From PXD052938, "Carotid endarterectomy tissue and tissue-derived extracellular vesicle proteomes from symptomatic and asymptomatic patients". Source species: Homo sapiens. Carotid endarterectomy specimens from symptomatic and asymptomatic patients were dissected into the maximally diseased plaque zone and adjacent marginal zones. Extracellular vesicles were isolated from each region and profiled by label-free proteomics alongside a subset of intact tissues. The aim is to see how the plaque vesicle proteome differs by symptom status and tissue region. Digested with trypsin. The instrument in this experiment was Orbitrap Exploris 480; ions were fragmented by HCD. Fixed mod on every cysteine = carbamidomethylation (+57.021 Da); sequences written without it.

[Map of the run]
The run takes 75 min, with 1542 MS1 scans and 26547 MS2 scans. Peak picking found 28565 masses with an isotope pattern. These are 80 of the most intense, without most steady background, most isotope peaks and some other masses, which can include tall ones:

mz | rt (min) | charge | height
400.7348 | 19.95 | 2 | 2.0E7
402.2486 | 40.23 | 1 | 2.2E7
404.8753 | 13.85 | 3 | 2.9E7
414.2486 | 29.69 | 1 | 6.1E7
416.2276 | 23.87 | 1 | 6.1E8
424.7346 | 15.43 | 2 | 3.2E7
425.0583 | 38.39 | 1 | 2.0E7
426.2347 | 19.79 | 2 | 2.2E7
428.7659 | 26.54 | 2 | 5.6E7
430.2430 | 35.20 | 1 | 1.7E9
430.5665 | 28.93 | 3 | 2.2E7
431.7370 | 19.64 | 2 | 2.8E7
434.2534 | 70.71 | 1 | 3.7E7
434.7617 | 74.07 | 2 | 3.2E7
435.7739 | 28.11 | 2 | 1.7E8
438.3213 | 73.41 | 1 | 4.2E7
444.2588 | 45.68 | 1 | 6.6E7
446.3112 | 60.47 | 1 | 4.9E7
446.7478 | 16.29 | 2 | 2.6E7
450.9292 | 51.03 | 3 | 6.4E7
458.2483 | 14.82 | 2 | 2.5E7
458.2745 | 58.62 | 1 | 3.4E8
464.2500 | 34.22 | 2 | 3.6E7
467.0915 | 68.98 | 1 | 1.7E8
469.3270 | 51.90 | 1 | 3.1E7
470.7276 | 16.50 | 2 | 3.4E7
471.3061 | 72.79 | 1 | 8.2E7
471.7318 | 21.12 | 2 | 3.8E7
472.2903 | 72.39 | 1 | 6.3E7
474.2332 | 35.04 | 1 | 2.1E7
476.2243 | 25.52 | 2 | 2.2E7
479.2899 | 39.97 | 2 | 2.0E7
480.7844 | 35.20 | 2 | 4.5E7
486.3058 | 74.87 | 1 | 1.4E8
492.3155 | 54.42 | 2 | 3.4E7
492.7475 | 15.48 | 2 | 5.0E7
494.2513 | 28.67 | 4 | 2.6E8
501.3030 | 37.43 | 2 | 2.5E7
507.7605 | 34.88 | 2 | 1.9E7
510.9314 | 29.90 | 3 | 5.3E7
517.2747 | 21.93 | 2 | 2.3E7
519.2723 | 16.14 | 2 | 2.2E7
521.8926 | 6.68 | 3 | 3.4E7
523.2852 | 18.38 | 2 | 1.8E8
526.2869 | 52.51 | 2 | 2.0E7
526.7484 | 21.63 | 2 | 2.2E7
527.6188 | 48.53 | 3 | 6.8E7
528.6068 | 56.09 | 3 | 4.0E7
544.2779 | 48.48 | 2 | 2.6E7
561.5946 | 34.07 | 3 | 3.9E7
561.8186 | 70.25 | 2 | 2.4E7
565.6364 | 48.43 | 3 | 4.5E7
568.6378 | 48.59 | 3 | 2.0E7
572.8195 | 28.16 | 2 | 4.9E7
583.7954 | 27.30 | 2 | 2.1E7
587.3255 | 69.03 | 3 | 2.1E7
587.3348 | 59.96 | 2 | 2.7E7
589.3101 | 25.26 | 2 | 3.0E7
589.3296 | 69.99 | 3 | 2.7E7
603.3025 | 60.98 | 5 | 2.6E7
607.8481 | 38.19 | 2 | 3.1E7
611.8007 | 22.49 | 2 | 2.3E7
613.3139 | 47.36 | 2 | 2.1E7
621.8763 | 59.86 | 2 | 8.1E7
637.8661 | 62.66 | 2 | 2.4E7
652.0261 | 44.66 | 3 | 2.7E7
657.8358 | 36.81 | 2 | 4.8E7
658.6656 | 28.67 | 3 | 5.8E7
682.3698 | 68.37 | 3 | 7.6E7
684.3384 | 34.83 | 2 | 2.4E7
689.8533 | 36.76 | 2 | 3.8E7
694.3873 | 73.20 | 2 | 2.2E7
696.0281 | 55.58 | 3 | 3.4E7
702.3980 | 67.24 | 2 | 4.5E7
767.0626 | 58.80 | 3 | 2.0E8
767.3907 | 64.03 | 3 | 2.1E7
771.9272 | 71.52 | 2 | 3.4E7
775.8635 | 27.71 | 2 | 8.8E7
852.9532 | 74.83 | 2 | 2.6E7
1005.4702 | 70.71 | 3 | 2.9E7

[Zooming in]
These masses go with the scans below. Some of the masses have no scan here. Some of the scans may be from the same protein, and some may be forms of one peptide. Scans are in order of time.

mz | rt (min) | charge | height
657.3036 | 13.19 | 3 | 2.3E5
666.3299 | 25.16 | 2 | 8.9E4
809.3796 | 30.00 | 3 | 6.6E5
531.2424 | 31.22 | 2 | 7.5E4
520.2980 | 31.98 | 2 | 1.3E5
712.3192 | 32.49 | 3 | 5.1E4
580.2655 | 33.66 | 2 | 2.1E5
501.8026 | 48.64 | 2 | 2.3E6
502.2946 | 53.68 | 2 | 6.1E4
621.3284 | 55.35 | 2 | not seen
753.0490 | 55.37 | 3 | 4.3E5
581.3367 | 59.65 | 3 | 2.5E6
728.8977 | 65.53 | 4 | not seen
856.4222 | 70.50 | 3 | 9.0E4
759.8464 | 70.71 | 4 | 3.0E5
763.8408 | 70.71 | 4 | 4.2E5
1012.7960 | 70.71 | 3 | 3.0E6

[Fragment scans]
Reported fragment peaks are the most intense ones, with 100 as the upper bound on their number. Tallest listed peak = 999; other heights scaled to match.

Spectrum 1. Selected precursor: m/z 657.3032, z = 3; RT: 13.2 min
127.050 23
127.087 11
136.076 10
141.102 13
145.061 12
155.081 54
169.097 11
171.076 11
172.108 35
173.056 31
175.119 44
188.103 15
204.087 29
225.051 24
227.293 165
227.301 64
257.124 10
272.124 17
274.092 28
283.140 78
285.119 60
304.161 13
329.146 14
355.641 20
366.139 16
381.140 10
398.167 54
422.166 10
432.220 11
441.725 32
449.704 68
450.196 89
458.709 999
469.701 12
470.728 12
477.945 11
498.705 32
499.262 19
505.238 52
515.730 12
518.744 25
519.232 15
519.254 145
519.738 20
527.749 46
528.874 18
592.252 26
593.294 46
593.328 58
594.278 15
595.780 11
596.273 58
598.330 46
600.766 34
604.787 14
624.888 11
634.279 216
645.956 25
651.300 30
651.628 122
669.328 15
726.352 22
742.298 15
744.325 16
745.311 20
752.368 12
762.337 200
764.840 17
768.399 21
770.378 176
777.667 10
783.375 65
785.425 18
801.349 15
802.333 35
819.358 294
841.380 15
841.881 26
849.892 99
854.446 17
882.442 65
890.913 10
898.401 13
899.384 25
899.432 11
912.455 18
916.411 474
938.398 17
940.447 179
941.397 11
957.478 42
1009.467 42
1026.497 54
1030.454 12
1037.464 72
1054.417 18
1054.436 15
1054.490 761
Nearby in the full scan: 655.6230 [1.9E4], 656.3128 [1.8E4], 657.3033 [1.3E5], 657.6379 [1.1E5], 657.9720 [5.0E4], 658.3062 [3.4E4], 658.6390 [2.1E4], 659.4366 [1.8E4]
Interpreted peaks: internal PG-CO 127.087, a2 145.061, internal PG 155.081, internal P(ox)G 171.076, b2 173.056, y1 175.119, b3 272.124, internal PGQ 283.140, internal P(ox)GN 285.119, y2 304.161, b4 329.146, internal PGQD 398.167, y3 432.220, y8-H2O^2+ 449.704, y8-NH3^2+ 450.196, y8^2+ 458.709, b10^2+ 470.728, y9^2+ 515.730, b11-H2O^2+ 518.744, b11-NH3^2+ 519.232, y4 519.254, b11-NH3^2+ 13C 519.738, b11^2+ 527.749, y11-NH3^2+ 592.252, b13-H2O^2+ 595.780, b13-NH3^2+ 596.273, b6 598.330, y11^2+ 600.766, b13^2+ 604.787, y5 634.279, parent-H2O^3+ 651.300, parent-NH3^3+ 651.628, y6-H2O 744.325, y6-NH3 745.311, b8-H2O 752.368, y6 762.337, y14^2+ 764.840, b8 770.378, y7-H2O 801.349, y7-NH3 802.333, y7 819.358, y16-NH3^2+ 841.380, y16-NH3^2+ 13C 841.881, y16^2+ 849.892, y17-NH3^2+ 890.913, b18^2+ 898.401, y8-NH3 899.384, y17^2+ 899.432, a10 912.455, y8 916.411, b10 940.447, a11 1026.497, y9 1030.454, b11-NH3 1037.464, b11 1054.490
Sequence: GDVGIRGDP(ox)GNPGQDSQER, 75%
Source protein: Collagen alpha-3(VI) chain (COL6A3, P12111), if the peptide is right

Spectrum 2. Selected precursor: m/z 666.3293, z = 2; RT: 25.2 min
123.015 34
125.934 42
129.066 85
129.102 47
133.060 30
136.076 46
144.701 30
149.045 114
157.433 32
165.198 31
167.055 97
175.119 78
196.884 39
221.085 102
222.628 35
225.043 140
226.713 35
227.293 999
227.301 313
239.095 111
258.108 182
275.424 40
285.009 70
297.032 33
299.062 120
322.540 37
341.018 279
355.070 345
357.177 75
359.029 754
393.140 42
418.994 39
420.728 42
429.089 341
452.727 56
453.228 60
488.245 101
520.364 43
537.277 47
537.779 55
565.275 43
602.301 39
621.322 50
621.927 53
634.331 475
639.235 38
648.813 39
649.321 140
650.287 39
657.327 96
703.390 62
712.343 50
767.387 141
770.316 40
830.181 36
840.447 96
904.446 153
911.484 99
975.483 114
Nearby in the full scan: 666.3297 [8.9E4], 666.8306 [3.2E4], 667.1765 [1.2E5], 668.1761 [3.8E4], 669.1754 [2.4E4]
Interpreted peaks: b2 129.066, y1 175.119, b3 258.108, b4 357.177, y7-CH4SO^2+ 420.728, y7^2+ 452.727, y7^2+ 13C 453.228, y8^2+ 488.245, a6 537.277, y9^2+ 537.779, b6 565.275, y10^2+ 602.301, parent-CH4SO^2+ 634.331, parent-H2O^2+ 657.327, y6-CH4SO 703.390, b7 712.343, y6 767.387, y7-CH4SO 840.447, y7 904.446, y8-CH4SO 911.484, y8 975.483
Sequence: GAEVAHFM(ox)NALR, 99%
Source protein: 5'-nucleotidase (NT5E, P21589)

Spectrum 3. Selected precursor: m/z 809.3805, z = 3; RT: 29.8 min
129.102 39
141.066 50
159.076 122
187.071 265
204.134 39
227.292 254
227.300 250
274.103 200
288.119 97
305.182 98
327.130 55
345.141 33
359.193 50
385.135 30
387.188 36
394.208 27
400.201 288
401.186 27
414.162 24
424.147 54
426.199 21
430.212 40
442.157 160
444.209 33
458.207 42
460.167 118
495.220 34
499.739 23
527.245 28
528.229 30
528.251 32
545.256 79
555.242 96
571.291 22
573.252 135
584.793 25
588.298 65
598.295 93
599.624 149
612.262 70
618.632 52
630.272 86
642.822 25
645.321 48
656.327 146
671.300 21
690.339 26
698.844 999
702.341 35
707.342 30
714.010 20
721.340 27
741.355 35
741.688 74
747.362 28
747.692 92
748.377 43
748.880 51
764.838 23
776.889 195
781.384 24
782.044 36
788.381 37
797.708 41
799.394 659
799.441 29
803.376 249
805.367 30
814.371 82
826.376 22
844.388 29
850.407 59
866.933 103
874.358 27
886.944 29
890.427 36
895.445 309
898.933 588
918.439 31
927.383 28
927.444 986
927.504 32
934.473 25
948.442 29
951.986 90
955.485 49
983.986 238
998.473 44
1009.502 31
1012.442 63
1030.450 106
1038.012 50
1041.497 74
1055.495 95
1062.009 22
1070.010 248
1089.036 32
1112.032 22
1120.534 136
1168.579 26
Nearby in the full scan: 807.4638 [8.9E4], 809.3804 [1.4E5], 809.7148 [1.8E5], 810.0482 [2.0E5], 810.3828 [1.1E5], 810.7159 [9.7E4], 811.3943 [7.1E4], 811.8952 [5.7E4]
Interpreted peaks: y1-H2O 129.102, a2 159.076, b2 187.071, y2 204.134, internal TGD 274.103, b3 288.119, y3 305.182, b4-H2O 327.130, b4 345.141, internal TGDL 387.188, y9^2+ 400.201, internal PM(ox)GV 401.186, b5-H2O 442.157, b5 460.167, internal PGGPGE 495.220, y12-NH3^2+ 527.245, a6 545.256, b6-H2O 555.242, b6 573.252, y6 588.298, internal P(ox)GRDGV 598.295, b7-H2O 612.262, b7 630.272, y7 645.321, y15^2+ 698.844, y8 702.341, y24^3+ 747.362, y16^2+ 748.377, y16^2+ 13C 748.880, b16^2+ 764.838, y17^2+ 776.889, y9-H2O 781.384, y9 799.394, parent-H2O^3+ 803.376, b17-H2O^2+ 805.367, b17^2+ 814.371, y18^2+ 850.407, y19-CH4SO^2+ 866.933, b9 874.358, y19-NH3^2+ 890.427, y20-CH4SO^2+ 895.445, y19^2+ 898.933, y20-H2O^2+ 918.439, y20^2+ 927.444, y21-CH4SO^2+ 951.986, y11 955.485, y21^2+ 983.986, y22-CH4SO^2+ 1009.502, b11-H2O 1012.442, b11 1030.450, y23-CH4SO^2+ 1038.012, y22^2+ 1041.497, y23^2+ 1070.010, y24^2+ 1120.534
Sequence: GETGDLGPM(ox)GVP(ox)GRDGVPGGPGETGK, 70%
Source protein: Collagen alpha-3(VI) chain (COL6A3, P12111), if the peptide is right

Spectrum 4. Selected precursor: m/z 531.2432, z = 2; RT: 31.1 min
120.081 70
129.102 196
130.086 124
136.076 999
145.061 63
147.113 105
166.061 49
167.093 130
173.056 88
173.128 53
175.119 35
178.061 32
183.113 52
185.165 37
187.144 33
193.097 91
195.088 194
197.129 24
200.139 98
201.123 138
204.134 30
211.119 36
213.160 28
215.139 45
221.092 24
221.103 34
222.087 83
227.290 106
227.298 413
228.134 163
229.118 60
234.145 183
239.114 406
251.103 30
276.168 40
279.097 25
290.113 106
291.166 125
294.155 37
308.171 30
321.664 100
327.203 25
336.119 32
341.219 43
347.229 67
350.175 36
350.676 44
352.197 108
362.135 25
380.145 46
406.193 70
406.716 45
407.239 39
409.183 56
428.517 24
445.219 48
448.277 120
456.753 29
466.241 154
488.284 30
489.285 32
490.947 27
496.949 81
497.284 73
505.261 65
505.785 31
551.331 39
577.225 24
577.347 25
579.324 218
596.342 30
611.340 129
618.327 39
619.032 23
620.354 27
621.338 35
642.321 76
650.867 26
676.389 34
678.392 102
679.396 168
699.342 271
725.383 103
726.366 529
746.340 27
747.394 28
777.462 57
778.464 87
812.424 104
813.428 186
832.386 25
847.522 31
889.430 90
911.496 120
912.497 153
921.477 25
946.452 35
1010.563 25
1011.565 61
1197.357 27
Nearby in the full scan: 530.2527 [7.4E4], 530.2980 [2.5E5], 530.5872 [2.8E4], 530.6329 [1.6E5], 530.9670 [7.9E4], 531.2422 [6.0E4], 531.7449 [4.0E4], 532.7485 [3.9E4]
Interpreted peaks: y1-H2O 129.102, y1-NH3 130.086, Imm-Y 136.076, a2 145.061, y1 147.113, b2 173.056, y2 234.145, b3 336.119, y3 347.229, internal N(deam)YT-H2O 362.135, internal N(deam)YT 380.145, y7^2+ 445.219, y4 448.277, y5 611.340, y6 726.366, y7 889.430, y8 946.452
Sequence: DGYN(deam)YTLSK, 99%
Source protein: Protein S100-A11 (S100A11, P31949)

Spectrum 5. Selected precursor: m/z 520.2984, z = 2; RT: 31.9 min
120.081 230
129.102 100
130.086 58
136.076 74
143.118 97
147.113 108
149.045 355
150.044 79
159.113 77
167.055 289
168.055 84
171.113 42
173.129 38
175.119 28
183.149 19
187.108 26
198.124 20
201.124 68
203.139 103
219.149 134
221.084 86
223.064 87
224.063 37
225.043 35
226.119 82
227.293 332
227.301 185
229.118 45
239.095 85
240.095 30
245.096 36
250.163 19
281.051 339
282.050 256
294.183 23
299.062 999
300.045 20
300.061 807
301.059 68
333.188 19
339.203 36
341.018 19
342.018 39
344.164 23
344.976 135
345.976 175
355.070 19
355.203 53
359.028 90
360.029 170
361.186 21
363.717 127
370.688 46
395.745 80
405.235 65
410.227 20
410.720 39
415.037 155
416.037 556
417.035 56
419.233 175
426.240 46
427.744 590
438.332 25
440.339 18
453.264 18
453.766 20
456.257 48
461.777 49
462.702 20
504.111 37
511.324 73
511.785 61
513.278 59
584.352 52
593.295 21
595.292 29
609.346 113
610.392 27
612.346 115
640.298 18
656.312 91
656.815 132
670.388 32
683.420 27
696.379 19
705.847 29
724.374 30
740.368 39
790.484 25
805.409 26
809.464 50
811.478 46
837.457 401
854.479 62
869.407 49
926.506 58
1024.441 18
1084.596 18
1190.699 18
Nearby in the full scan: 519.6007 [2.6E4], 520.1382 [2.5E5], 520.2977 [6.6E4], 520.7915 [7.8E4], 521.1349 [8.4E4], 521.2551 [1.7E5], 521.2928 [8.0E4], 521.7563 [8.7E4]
Interpreted peaks: a2 201.124, y2 203.139, b2 229.118, b6^2+ 355.203, b7-H2O^2+ 410.227, b7-NH3^2+ 410.720, b7^2+ 419.233, parent-NH3^2+ 511.785, b4 513.278, a5 584.352, b5 612.346, y6 683.420, a7 809.464, y7 811.478, b7 837.457, y8 926.506
Sequence: LDQRVPQIA, 90%
Source protein: Collagen alpha-3(VI) chain (COL6A3, P12111)

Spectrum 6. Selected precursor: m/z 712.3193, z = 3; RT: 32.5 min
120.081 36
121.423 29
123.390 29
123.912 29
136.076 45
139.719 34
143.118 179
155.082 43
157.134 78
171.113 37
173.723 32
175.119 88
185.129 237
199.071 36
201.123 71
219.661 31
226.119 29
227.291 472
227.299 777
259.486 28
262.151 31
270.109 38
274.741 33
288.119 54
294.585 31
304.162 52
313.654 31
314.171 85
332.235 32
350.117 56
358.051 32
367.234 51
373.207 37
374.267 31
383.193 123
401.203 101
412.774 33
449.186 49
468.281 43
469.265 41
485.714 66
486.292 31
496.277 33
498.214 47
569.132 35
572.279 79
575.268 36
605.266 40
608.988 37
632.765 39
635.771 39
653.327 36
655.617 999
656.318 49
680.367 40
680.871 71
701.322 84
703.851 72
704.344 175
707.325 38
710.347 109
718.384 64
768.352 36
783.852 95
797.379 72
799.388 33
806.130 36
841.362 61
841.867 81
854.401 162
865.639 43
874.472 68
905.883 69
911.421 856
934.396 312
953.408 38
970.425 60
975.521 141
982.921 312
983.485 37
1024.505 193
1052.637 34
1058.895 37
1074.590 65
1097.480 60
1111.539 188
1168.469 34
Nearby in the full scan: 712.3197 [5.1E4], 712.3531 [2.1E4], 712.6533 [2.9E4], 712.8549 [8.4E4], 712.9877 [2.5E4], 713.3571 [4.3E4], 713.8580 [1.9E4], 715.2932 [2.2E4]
Interpreted peaks: Imm-Y 136.076, a2 143.118, b2 171.113, y1 175.119, y2 304.162, y10^2+ 485.714, y6 572.279, y19^3+ 655.617, y7 701.322, y15^2+ 783.852, y16^2+ 841.362, y16^2+ 13C 841.867, y17^2+ 905.883, y18^2+ 934.396, y10 970.425, y19^2+ 982.921
Sequence: GIPGEDGYRGYPGDEGGPGER, 99%
Source protein: Collagen alpha-3(VI) chain (COL6A3, P12111)
Probable co-eluting peptide: IAESLGGSGYSVER [z=2] - b2 185.129, b3 314.171, b4 401.203, y5 653.327, y6 710.347, y7 797.379, y8 854.401, y9 911.421, y10 1024.505, y11 1111.539

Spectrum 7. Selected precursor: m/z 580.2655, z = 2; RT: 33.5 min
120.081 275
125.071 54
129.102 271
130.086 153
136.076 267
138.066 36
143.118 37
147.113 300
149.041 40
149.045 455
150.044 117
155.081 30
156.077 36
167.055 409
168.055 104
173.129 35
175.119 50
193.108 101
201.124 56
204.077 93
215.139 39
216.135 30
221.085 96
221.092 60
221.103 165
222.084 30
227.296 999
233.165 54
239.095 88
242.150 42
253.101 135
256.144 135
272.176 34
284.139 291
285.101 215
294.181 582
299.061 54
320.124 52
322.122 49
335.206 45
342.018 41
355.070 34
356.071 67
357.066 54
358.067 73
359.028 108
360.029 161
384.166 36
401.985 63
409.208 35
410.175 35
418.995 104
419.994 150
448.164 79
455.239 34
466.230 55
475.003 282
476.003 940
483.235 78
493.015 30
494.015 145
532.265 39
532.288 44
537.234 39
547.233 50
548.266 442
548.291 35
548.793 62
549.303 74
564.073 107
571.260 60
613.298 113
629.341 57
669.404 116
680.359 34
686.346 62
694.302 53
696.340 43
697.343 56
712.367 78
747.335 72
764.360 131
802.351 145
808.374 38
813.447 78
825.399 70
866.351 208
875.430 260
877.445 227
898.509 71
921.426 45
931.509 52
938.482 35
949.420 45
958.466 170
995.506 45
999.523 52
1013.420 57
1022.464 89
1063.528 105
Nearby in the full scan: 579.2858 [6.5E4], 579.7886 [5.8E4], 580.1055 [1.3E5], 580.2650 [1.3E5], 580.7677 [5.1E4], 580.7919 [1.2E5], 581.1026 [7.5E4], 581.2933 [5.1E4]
Interpreted peaks: Imm-F 120.081, y1-H2O 129.102, y1-NH3 130.086, Imm-Y 136.076, y1 147.113, b2-CH4SO 221.103, b2 285.101, y2 294.181, internal FGD 320.124, b3-CH4SO 384.166, y3 409.208, internal M(ox)YV 410.175, b3 448.164, y4 466.230, b4-CH4SO 483.235, b4 547.233, parent-CH4SO^2+ 548.266, parent-H2O^2+ 571.260, y5 613.298, b5 694.302, y6 712.367, b7-CH4SO 802.351, b7 866.351, y7 875.430, b8-CH4SO 949.420, y8-CH4SO 958.466, b8 1013.420, y8 1022.464
Sequence: HM(ox)YVFGDFK, 99%
Source protein: Endoplasmic reticulum resident protein 44 (ERP44, Q9BS26)

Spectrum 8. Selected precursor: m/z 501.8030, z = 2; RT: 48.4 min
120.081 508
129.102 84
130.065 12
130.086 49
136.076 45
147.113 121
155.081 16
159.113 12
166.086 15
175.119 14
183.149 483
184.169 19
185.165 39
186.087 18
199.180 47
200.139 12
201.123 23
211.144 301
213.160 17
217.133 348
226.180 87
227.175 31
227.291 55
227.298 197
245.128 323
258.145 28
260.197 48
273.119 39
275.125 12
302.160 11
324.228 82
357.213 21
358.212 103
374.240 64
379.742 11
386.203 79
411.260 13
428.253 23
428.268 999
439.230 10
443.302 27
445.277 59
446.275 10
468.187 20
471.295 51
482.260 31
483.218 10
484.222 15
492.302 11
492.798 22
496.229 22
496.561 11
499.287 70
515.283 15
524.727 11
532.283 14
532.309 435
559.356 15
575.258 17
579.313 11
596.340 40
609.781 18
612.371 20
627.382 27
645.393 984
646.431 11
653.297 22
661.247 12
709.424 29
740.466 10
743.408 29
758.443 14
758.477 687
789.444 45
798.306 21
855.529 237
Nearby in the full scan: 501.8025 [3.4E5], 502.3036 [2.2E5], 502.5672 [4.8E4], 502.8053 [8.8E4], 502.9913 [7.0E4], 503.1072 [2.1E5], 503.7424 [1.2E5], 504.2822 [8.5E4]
Interpreted peaks: Imm-F 120.081, y1-H2O 129.102, y1-NH3 130.086, y1 147.113, internal PI-CO 183.149, internal AN 186.087, internal IL-CO 199.180, internal LS 201.123, internal PI 211.144, a2 217.133, internal IL 227.175, b2 245.128, y5-NH3^2+ 258.145, y2 260.197, internal SAN 273.119, internal PIL 324.228, y3-NH3 357.213, b3 358.212, y3 374.240, y7^2+ 379.742, internal LSAN 386.203, internal PILS 411.260, y4-NH3 428.253, y8^2+ 428.268, a4 443.302, y4 445.277, b4 471.295, parent-H2O^2+ 492.798, y5-NH3 515.283, y5 532.309, internal PILSAN 596.340, y6-H2O 627.382, y6 645.393, y7-H2O 740.466, b7 743.408, y7 758.477, y8 855.529
Sequence: FPILSANIK, 99%
Source protein: 5'-nucleotidase (NT5E, P21589)

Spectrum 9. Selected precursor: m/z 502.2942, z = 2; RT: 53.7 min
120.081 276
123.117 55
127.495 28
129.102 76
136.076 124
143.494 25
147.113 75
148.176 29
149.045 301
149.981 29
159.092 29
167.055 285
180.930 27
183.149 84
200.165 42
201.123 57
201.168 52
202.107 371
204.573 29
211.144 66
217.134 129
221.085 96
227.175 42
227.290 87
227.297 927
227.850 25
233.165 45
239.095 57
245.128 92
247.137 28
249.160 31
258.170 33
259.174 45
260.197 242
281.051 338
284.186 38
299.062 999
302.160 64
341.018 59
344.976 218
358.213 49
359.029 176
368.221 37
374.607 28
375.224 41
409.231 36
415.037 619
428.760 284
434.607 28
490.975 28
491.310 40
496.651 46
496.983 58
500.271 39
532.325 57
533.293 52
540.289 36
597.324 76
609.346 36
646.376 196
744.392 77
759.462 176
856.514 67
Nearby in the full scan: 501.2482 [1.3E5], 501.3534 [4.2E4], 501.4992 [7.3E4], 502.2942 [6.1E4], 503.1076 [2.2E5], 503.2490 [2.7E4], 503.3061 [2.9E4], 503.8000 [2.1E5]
Against scan 8, this peptide measures about 0.98 Da heavier. Shared peaks include that scan's b2, b3, y1 and y2. Moved by the same mass: that scan's b7 to 744.392, y3 to 375.224, y5 to 533.293, y6 to 646.376, y7 to 759.462.
Interpreted peaks: Imm-F 120.081, y1-H2O 129.102, y1 147.113, a2 217.134, b2 245.128, y2 260.197, b3 358.213, y3 375.224, y8^2+ 428.760, y5 533.293, internal PILSAN(deam) 597.324, y6 646.376, b7 744.392, y7 759.462, y8 856.514
Sequence: FPILSAN(deam)IK, 99%
Source protein: 5'-nucleotidase (NT5E, P21589)

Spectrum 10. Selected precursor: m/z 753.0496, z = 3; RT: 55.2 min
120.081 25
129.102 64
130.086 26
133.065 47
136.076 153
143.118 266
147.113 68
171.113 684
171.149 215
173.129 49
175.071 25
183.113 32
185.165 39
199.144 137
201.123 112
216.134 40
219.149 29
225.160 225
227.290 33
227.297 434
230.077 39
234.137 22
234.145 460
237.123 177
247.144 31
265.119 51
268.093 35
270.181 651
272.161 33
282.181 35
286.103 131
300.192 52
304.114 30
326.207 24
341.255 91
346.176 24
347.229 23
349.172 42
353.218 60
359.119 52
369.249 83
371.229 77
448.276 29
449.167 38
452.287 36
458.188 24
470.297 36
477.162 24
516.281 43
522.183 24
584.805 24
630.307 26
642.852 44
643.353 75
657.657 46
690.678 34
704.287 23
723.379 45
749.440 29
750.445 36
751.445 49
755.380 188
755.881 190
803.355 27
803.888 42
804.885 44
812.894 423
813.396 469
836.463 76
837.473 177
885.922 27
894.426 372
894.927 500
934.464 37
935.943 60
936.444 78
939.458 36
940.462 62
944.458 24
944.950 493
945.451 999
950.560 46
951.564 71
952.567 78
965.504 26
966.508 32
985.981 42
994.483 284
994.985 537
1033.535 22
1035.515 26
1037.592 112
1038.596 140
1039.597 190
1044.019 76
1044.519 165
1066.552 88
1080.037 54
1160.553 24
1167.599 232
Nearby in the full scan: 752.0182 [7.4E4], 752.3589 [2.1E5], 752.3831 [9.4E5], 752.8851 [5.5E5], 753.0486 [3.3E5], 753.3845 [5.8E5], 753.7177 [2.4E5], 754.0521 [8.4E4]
Interpreted peaks: Imm-F 120.081, y1-H2O 129.102, y1-NH3 130.086, Imm-Y 136.076, a2 143.118, y1 147.113, b2 171.113, internal VV-CO 171.149, internal VT-CO 173.129, internal VT-H2O 183.113, internal VV 199.144, internal VT 201.123, y2-H2O 216.134, internal N(deam)N 230.077, y2 234.145, internal TY-CO 237.123, internal TY 265.119, b3 270.181, internal VVT-H2O 282.181, internal VVT 300.192, a4 341.255, y3 349.172, internal N(deam)NE 359.119, b4 369.249, internal AVVT 371.229, b5-H2O 452.287, internal N(deam)NEV 458.188, b5 470.297, internal YN(deam)NE 522.183, y6 723.379, y13^2+ 755.380, y13^2+ 13C 755.881, y14-H2O^2+ 803.888, y14^2+ 812.894, y14^2+ 13C 813.396, y7 836.463, y15^2+ 894.426, y15^2+ 13C 894.927, y16-H2O^2+ 935.943, y16-NH3^2+ 936.444, y16^2+ 944.950, y16^2+ 13C 945.451, y8 965.504, y17^2+ 994.483, y17^2+ 13C 994.985, y18^2+ 1044.019, y18^2+ 13C 1044.519, y9 1066.552, y10 1167.599
Sequence: VAVVTYN(deam)NEVTTEIRFADSK, 75% or VAVVTYNN(deam)EVTTEIRFADSK, 20%
Localization is not certain.
Source protein: Collagen alpha-3(VI) chain (COL6A3, P12111)

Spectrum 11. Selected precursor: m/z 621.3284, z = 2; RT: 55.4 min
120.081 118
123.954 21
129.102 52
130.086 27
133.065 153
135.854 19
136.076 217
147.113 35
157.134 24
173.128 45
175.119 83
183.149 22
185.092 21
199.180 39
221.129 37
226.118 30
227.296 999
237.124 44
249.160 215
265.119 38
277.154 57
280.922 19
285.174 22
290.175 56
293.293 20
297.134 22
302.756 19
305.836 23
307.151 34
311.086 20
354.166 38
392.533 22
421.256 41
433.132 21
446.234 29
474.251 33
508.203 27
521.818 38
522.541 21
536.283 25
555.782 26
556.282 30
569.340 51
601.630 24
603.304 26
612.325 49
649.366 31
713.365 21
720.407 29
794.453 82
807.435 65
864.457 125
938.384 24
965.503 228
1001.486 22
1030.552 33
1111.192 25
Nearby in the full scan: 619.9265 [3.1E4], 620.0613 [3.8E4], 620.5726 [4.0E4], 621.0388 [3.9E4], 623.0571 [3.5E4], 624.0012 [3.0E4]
Interpreted peaks: Imm-F 120.081, Imm-Y 136.076, y1 175.119, a2 249.160, b2 277.154, y3 421.256, y9-H2O^2+ 474.251, y4 536.283, y10-H2O^2+ 555.782, y10-H2O^2+ 13C 556.282, parent-H2O^2+ 612.325, y5 649.366, y6 720.407, y7 807.435, y8 864.457, y9 965.503
Sequence: LYTGSALDFVR, 99%
Source protein: Collagen alpha-3(VI) chain (COL6A3, P12111)

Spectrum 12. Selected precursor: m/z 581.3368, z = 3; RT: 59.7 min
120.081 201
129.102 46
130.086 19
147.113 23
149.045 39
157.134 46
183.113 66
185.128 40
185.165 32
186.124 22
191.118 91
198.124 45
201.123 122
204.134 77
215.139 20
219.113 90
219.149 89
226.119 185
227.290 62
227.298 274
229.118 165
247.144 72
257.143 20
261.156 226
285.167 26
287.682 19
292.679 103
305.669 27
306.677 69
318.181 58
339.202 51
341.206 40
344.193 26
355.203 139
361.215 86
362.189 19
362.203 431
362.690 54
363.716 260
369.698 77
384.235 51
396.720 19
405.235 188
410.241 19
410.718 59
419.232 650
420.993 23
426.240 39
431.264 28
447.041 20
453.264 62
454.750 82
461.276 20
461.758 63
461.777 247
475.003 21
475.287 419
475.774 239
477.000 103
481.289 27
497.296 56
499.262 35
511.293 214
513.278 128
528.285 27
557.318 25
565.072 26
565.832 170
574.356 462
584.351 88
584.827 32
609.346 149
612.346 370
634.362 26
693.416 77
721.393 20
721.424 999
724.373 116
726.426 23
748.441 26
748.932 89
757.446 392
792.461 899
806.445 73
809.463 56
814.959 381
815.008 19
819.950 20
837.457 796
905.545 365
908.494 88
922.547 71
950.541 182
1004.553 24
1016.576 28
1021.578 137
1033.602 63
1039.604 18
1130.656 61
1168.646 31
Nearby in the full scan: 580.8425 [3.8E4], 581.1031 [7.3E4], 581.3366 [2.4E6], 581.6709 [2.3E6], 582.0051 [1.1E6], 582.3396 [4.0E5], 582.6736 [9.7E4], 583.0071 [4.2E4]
Compared with scan 5, the neutral mass is about 702.41 Da heavier. Shared peaks include scan 5's b2, b4, b5, b6^2+, b7 and b7^2+. Moved by the same mass: scan 5's y2 to 905.545 (y9 here).
Interpreted peaks: Imm-F 120.081, y1-H2O 129.102, y1-NH3 130.086, y1 147.113, internal IA-CO 157.134, internal IA 185.128, y2-H2O 186.124, internal AF-CO 191.118, internal PQ-CO 198.124, a2 201.123, y2 204.134, internal IT 215.139, internal AF 219.113, internal FV-CO 219.149, internal PQ 226.119, b2 229.118, internal FV 247.144, b4^2+ 257.143, y3 261.156, internal QR 285.167, y6^2+ 287.682, b5^2+ 306.677, internal AFV 318.181, internal PQI 339.202, y4-H2O 344.193, b6^2+ 355.203, y7^2+ 361.215, y4 362.203, internal QRV 384.235, internal PQIA 410.241, b7-NH3^2+ 410.718, b7^2+ 419.232, internal IAFV 431.264, internal FVIT 461.276, y5 475.287, b8^2+ 475.774, internal QRVP 481.289, internal DQRV 499.262, b9^2+ 511.293, b4 513.278, y11-NH3^2+ 557.318, y11^2+ 565.832, y6 574.356, a5 584.351, b10^2+ 584.827, b5 612.346, b11^2+ 634.362, y13^2+ 693.416, y7 721.424, y14-H2O^2+ 748.441, y14-NH3^2+ 748.932, y14^2+ 757.446, y8 792.461, y15-NH3^2+ 806.445, a7 809.463, y15^2+ 814.959, b7 837.457, y9 905.545, a8 922.547, b8 950.541, b9-NH3 1004.553, y10-NH3 1016.576, b9 1021.578, y10 1033.602, y11 1130.656, b10 1168.646
Sequence: LDQRVPQIAFVITGGK, 99%
Source protein: Collagen alpha-3(VI) chain (COL6A3, P12111)

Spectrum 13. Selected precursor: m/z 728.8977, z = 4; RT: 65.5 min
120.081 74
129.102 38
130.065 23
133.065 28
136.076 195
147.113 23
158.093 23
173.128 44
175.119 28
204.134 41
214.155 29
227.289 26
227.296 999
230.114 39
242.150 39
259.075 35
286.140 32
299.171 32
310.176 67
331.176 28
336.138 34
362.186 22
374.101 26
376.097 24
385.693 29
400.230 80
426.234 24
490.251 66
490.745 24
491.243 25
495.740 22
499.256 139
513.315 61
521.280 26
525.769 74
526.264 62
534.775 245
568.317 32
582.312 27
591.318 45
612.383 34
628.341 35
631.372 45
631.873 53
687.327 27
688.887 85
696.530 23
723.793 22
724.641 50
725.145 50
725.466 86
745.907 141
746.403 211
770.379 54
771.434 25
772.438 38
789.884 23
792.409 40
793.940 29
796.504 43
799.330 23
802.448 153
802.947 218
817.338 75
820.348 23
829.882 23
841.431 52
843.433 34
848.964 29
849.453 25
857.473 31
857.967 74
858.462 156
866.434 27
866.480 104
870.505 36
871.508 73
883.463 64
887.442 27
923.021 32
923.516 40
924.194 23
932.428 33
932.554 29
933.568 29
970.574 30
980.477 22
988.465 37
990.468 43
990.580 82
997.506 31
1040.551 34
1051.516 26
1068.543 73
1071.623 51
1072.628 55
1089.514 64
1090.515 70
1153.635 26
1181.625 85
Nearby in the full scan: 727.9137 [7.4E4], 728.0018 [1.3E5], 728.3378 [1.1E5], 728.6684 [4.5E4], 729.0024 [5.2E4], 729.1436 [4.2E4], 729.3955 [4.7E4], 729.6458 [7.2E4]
Interpreted peaks: y1-NH3 158.093, y1 175.119, a2 230.114, internal INA 299.171, b6^2+ 385.693, y4 400.230, b8-H2O^2+ 490.251, b8-NH3^2+ 490.745, b8-NH3^2+ 13C 491.243, b8^2+ 499.256, y5 513.315, b9-H2O^2+ 525.769, b9-NH3^2+ 526.264, b9^2+ 534.775, b10-H2O^2+ 582.312, b10^2+ 591.318, y6 612.383, y13^2+ 631.372, y13^2+ 13C 631.873, y14^2+ 688.887, parent-NH3^4+ 724.641, y7 725.466, y15^2+ 745.907, y15^2+ 13C 746.403, b6 770.379, y16-NH3^2+ 793.940, y8 796.504, y16^2+ 802.448, y16^2+ 13C 802.947, y17-H2O^2+ 857.473, y17-NH3^2+ 857.967, b7-NH3 866.434, y17^2+ 866.480, b7 883.463, y18^2+ 923.021, y18^2+ 13C 923.516, y9 933.568, b8-NH3 980.477, y10 990.580, b8 997.506, a9 1040.551, b9-NH3 1051.516, b9 1068.543, y11-NH3 1072.628, a10 1153.635, b10 1181.625
Sequence: QEDRQLINALQINN(deam)TAVGHALVLPAGR, 90% or QEDRQLINALQIN(deam)NTAVGHALVLPAGR, 5%
Localization is not certain.
Source protein: Collagen alpha-3(VI) chain (COL6A3, P12111)

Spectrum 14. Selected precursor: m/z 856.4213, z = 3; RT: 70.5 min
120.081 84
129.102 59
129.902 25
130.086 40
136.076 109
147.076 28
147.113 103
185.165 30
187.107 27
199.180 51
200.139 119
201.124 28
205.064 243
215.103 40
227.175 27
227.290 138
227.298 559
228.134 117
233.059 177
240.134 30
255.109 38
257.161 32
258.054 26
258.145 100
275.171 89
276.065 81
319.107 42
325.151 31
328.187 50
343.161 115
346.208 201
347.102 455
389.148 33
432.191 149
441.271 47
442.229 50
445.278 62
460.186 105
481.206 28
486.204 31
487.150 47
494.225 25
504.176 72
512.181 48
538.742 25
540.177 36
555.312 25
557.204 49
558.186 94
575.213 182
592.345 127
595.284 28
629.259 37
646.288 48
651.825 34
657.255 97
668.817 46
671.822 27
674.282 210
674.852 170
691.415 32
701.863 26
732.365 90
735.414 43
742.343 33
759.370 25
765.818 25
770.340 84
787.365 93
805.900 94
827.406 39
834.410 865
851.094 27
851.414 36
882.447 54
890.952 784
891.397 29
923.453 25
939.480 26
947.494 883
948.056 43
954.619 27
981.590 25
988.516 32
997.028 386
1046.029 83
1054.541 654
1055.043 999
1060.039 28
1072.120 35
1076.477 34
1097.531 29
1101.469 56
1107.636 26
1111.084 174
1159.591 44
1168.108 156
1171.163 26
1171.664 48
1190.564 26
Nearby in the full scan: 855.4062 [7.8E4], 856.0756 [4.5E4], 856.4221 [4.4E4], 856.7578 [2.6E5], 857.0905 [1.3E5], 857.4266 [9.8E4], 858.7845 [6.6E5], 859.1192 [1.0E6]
Interpreted peaks: no assignments
Sequence: unidentified

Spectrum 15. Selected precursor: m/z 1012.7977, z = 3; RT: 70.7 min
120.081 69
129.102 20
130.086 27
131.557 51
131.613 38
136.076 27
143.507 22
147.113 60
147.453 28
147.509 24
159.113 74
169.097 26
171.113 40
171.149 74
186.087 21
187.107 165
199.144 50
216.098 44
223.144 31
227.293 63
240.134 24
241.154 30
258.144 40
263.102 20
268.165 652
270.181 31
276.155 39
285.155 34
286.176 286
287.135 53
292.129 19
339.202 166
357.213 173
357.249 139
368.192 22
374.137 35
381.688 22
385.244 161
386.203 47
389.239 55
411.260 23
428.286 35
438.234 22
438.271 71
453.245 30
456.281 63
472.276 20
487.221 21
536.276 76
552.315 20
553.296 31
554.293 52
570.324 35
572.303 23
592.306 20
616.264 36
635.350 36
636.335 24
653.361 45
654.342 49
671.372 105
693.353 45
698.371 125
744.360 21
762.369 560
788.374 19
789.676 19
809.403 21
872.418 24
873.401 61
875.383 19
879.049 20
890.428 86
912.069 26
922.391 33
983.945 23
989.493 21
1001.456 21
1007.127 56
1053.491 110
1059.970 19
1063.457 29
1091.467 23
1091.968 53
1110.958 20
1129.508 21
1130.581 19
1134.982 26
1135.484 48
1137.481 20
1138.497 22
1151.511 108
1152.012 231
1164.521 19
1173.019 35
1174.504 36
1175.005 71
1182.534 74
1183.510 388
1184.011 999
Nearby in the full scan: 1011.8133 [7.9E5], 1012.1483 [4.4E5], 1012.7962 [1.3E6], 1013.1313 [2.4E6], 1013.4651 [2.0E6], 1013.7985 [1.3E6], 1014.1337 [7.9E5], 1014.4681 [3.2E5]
Interpreted peaks: Imm-F 120.081, y1-H2O 129.102, y1-NH3 130.086, Imm-Y 136.076, y1 147.113, a2 159.113, b2-H2O 169.097, internal VA 171.113, internal VV-CO 171.149, internal AN 186.087, b2 187.107, internal VV 199.144, internal NT 216.098, y2-H2O 258.144, internal FD 263.102, b3-H2O 268.165, internal VVA 270.181, y2 276.155, internal VAN 285.155, b3 286.176, internal ANT 287.135, internal YQ 292.129, internal SVVA 357.213, a4 357.249, internal PEM(ox) 374.137, y6^2+ 381.688, b4 385.244, internal VANT 386.203, y3 389.239, a5 428.286, internal PSGPV 438.234, b5-H2O 438.271, b5 456.281, y4-CH4SO 472.276, internal PEM(ox)L 487.221, y4 536.276, b6-H2O 552.315, b6-NH3 553.296, b6 570.324, internal PEM(ox)LE 616.264, b7-H2O 653.361, b7-NH3 654.342, b7 671.372, y6-CH4SO 698.371, y6-H2O 744.360, y6 762.369, y7-H2O 872.418, y7-NH3 873.401, y7 890.428, y8-CH4SO 989.493, parent-NH3^3+ 1007.127, y8 1053.491, y18^2+ 1091.467, y18^2+ 13C 1091.968, y19^2+ 1134.982, y19^2+ 13C 1135.484, y20-CH4SO^2+ 1151.511, y20-CH4SO^2+ 13C 1152.012, y9-H2O 1164.521, y20-H2O^2+ 1174.504, y20-NH3^2+ 1175.005, y9 1182.534, y20^2+ 1183.510, y20^2+ 13C 1184.011
Sequence: VSVVANTPSGPVEAFDFDEYQPEM(ox)LEK and a sodium ion in place of a proton (+21.982 Da), position not fixed by the fragments, 90%
Source protein: Collagen alpha-3(VI) chain (COL6A3, P12111)

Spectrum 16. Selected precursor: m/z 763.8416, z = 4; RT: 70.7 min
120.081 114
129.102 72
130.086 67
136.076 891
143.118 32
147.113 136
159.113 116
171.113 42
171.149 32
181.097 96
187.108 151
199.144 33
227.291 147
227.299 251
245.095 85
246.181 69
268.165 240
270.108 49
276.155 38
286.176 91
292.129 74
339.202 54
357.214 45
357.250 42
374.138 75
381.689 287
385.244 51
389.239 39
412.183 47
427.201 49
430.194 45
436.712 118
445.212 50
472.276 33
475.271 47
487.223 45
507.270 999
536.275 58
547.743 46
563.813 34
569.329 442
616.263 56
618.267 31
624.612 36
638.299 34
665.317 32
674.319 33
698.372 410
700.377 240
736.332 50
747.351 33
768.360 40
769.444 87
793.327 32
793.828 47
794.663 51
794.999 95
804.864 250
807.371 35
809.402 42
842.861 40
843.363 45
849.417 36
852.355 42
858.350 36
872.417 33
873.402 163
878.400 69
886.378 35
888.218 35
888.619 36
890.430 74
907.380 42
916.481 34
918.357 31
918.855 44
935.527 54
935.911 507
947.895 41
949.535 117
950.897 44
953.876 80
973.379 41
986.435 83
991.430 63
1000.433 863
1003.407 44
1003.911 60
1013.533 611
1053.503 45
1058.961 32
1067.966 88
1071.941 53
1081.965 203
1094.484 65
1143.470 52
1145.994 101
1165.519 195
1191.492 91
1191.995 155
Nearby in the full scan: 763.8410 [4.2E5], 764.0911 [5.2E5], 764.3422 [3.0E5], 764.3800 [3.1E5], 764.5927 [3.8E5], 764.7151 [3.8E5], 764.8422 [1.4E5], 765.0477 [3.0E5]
Interpreted peaks: Imm-F 120.081, y1-H2O 129.102, y1-NH3 130.086, Imm-Y 136.076, y1 147.113, a2 159.113, b2 187.108, b3-H2O 268.165, y2 276.155, b3 286.176, internal SVVA 357.214, a4 357.250, internal PEM(ox) 374.138, y6^2+ 381.689, b4 385.244, y3 389.239, y7-H2O^2+ 436.712, y4-CH4SO 472.276, internal PEM(ox)L 487.223, y4 536.275, internal PEM(ox)LE 616.263, y5 665.317, y6-CH4SO 698.372, y7-H2O 872.417, y7-NH3 873.402, y7 890.430, y9-NH3 1165.519, y20^2+ 1191.492, y20^2+ 13C 1191.995
Sequence: VSVVANTPSGPVEAFDFDEYQPEM(ox)LEK + a calcium ion in place of two protons (+37.947 Da) (site open), 40%
Source protein: Collagen alpha-3(VI) chain (COL6A3, P12111), if the peptide is right

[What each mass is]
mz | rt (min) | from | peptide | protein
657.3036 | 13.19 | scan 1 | GDVGIRGDP(ox)GNPGQDSQER (uncertain) | COL6A3, if the peptide is right
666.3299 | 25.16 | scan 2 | GAEVAHFM(ox)NALR | NT5E
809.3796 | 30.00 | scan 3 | GETGDLGPM(ox)GVP(ox)GRDGVPGGPGETGK (uncertain) | COL6A3, if the peptide is right
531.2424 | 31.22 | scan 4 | DGYN(deam)YTLSK | S100A11
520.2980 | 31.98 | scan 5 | LDQRVPQIA | COL6A3
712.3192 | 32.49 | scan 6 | GIPGEDGYRGYPGDEGGPGER | COL6A3
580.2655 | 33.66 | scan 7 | HM(ox)YVFGDFK | ERP44
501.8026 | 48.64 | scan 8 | FPILSANIK | NT5E
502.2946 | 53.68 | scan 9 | FPILSAN(deam)IK | NT5E
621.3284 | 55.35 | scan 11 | LYTGSALDFVR | COL6A3
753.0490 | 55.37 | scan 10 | VAVVTYN(deam)NEVTTEIRFADSK (site uncertain) | COL6A3
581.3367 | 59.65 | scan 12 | LDQRVPQIAFVITGGK | COL6A3
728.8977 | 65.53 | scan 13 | QEDRQLINALQINN(deam)TAVGHALVLPAGR (site uncertain) | COL6A3
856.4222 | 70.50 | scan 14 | unlabelled | -
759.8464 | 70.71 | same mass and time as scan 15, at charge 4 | VSVVANTPSGPVEAFDFDEYQPEM(ox)LEK, carrying a sodium ion in place of a proton (+21.982 Da) at an undetermined site | COL6A3
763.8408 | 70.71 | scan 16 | VSVVANTPSGPVEAFDFDEYQPEM(ox)LEK + a calcium ion in place of two protons (+37.947 Da) (site open) (only a guess) | COL6A3, if the peptide is right
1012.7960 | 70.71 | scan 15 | VSVVANTPSGPVEAFDFDEYQPEM(ox)LEK and a sodium ion in place of a proton (+21.982 Da), position not fixed by the fragments | COL6A3

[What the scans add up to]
- Scans 2, 8 and 9: 2 peptides of 5'-nucleotidase (NT5E, P21589). These scans cover residues 98-109 and 137-145 of its 574 residues.
- Scans 5, 6, 10, 11, 12, 13 and 15: 7 peptides of Collagen alpha-3(VI) chain (COL6A3, P12111). These scans cover residues 523-533, 1739-1754, 1887-1913, 2053-2073, 2445-2464 and 2546-2572 of its 3177 residues. Scans 1, 3 and 16 may belong here too.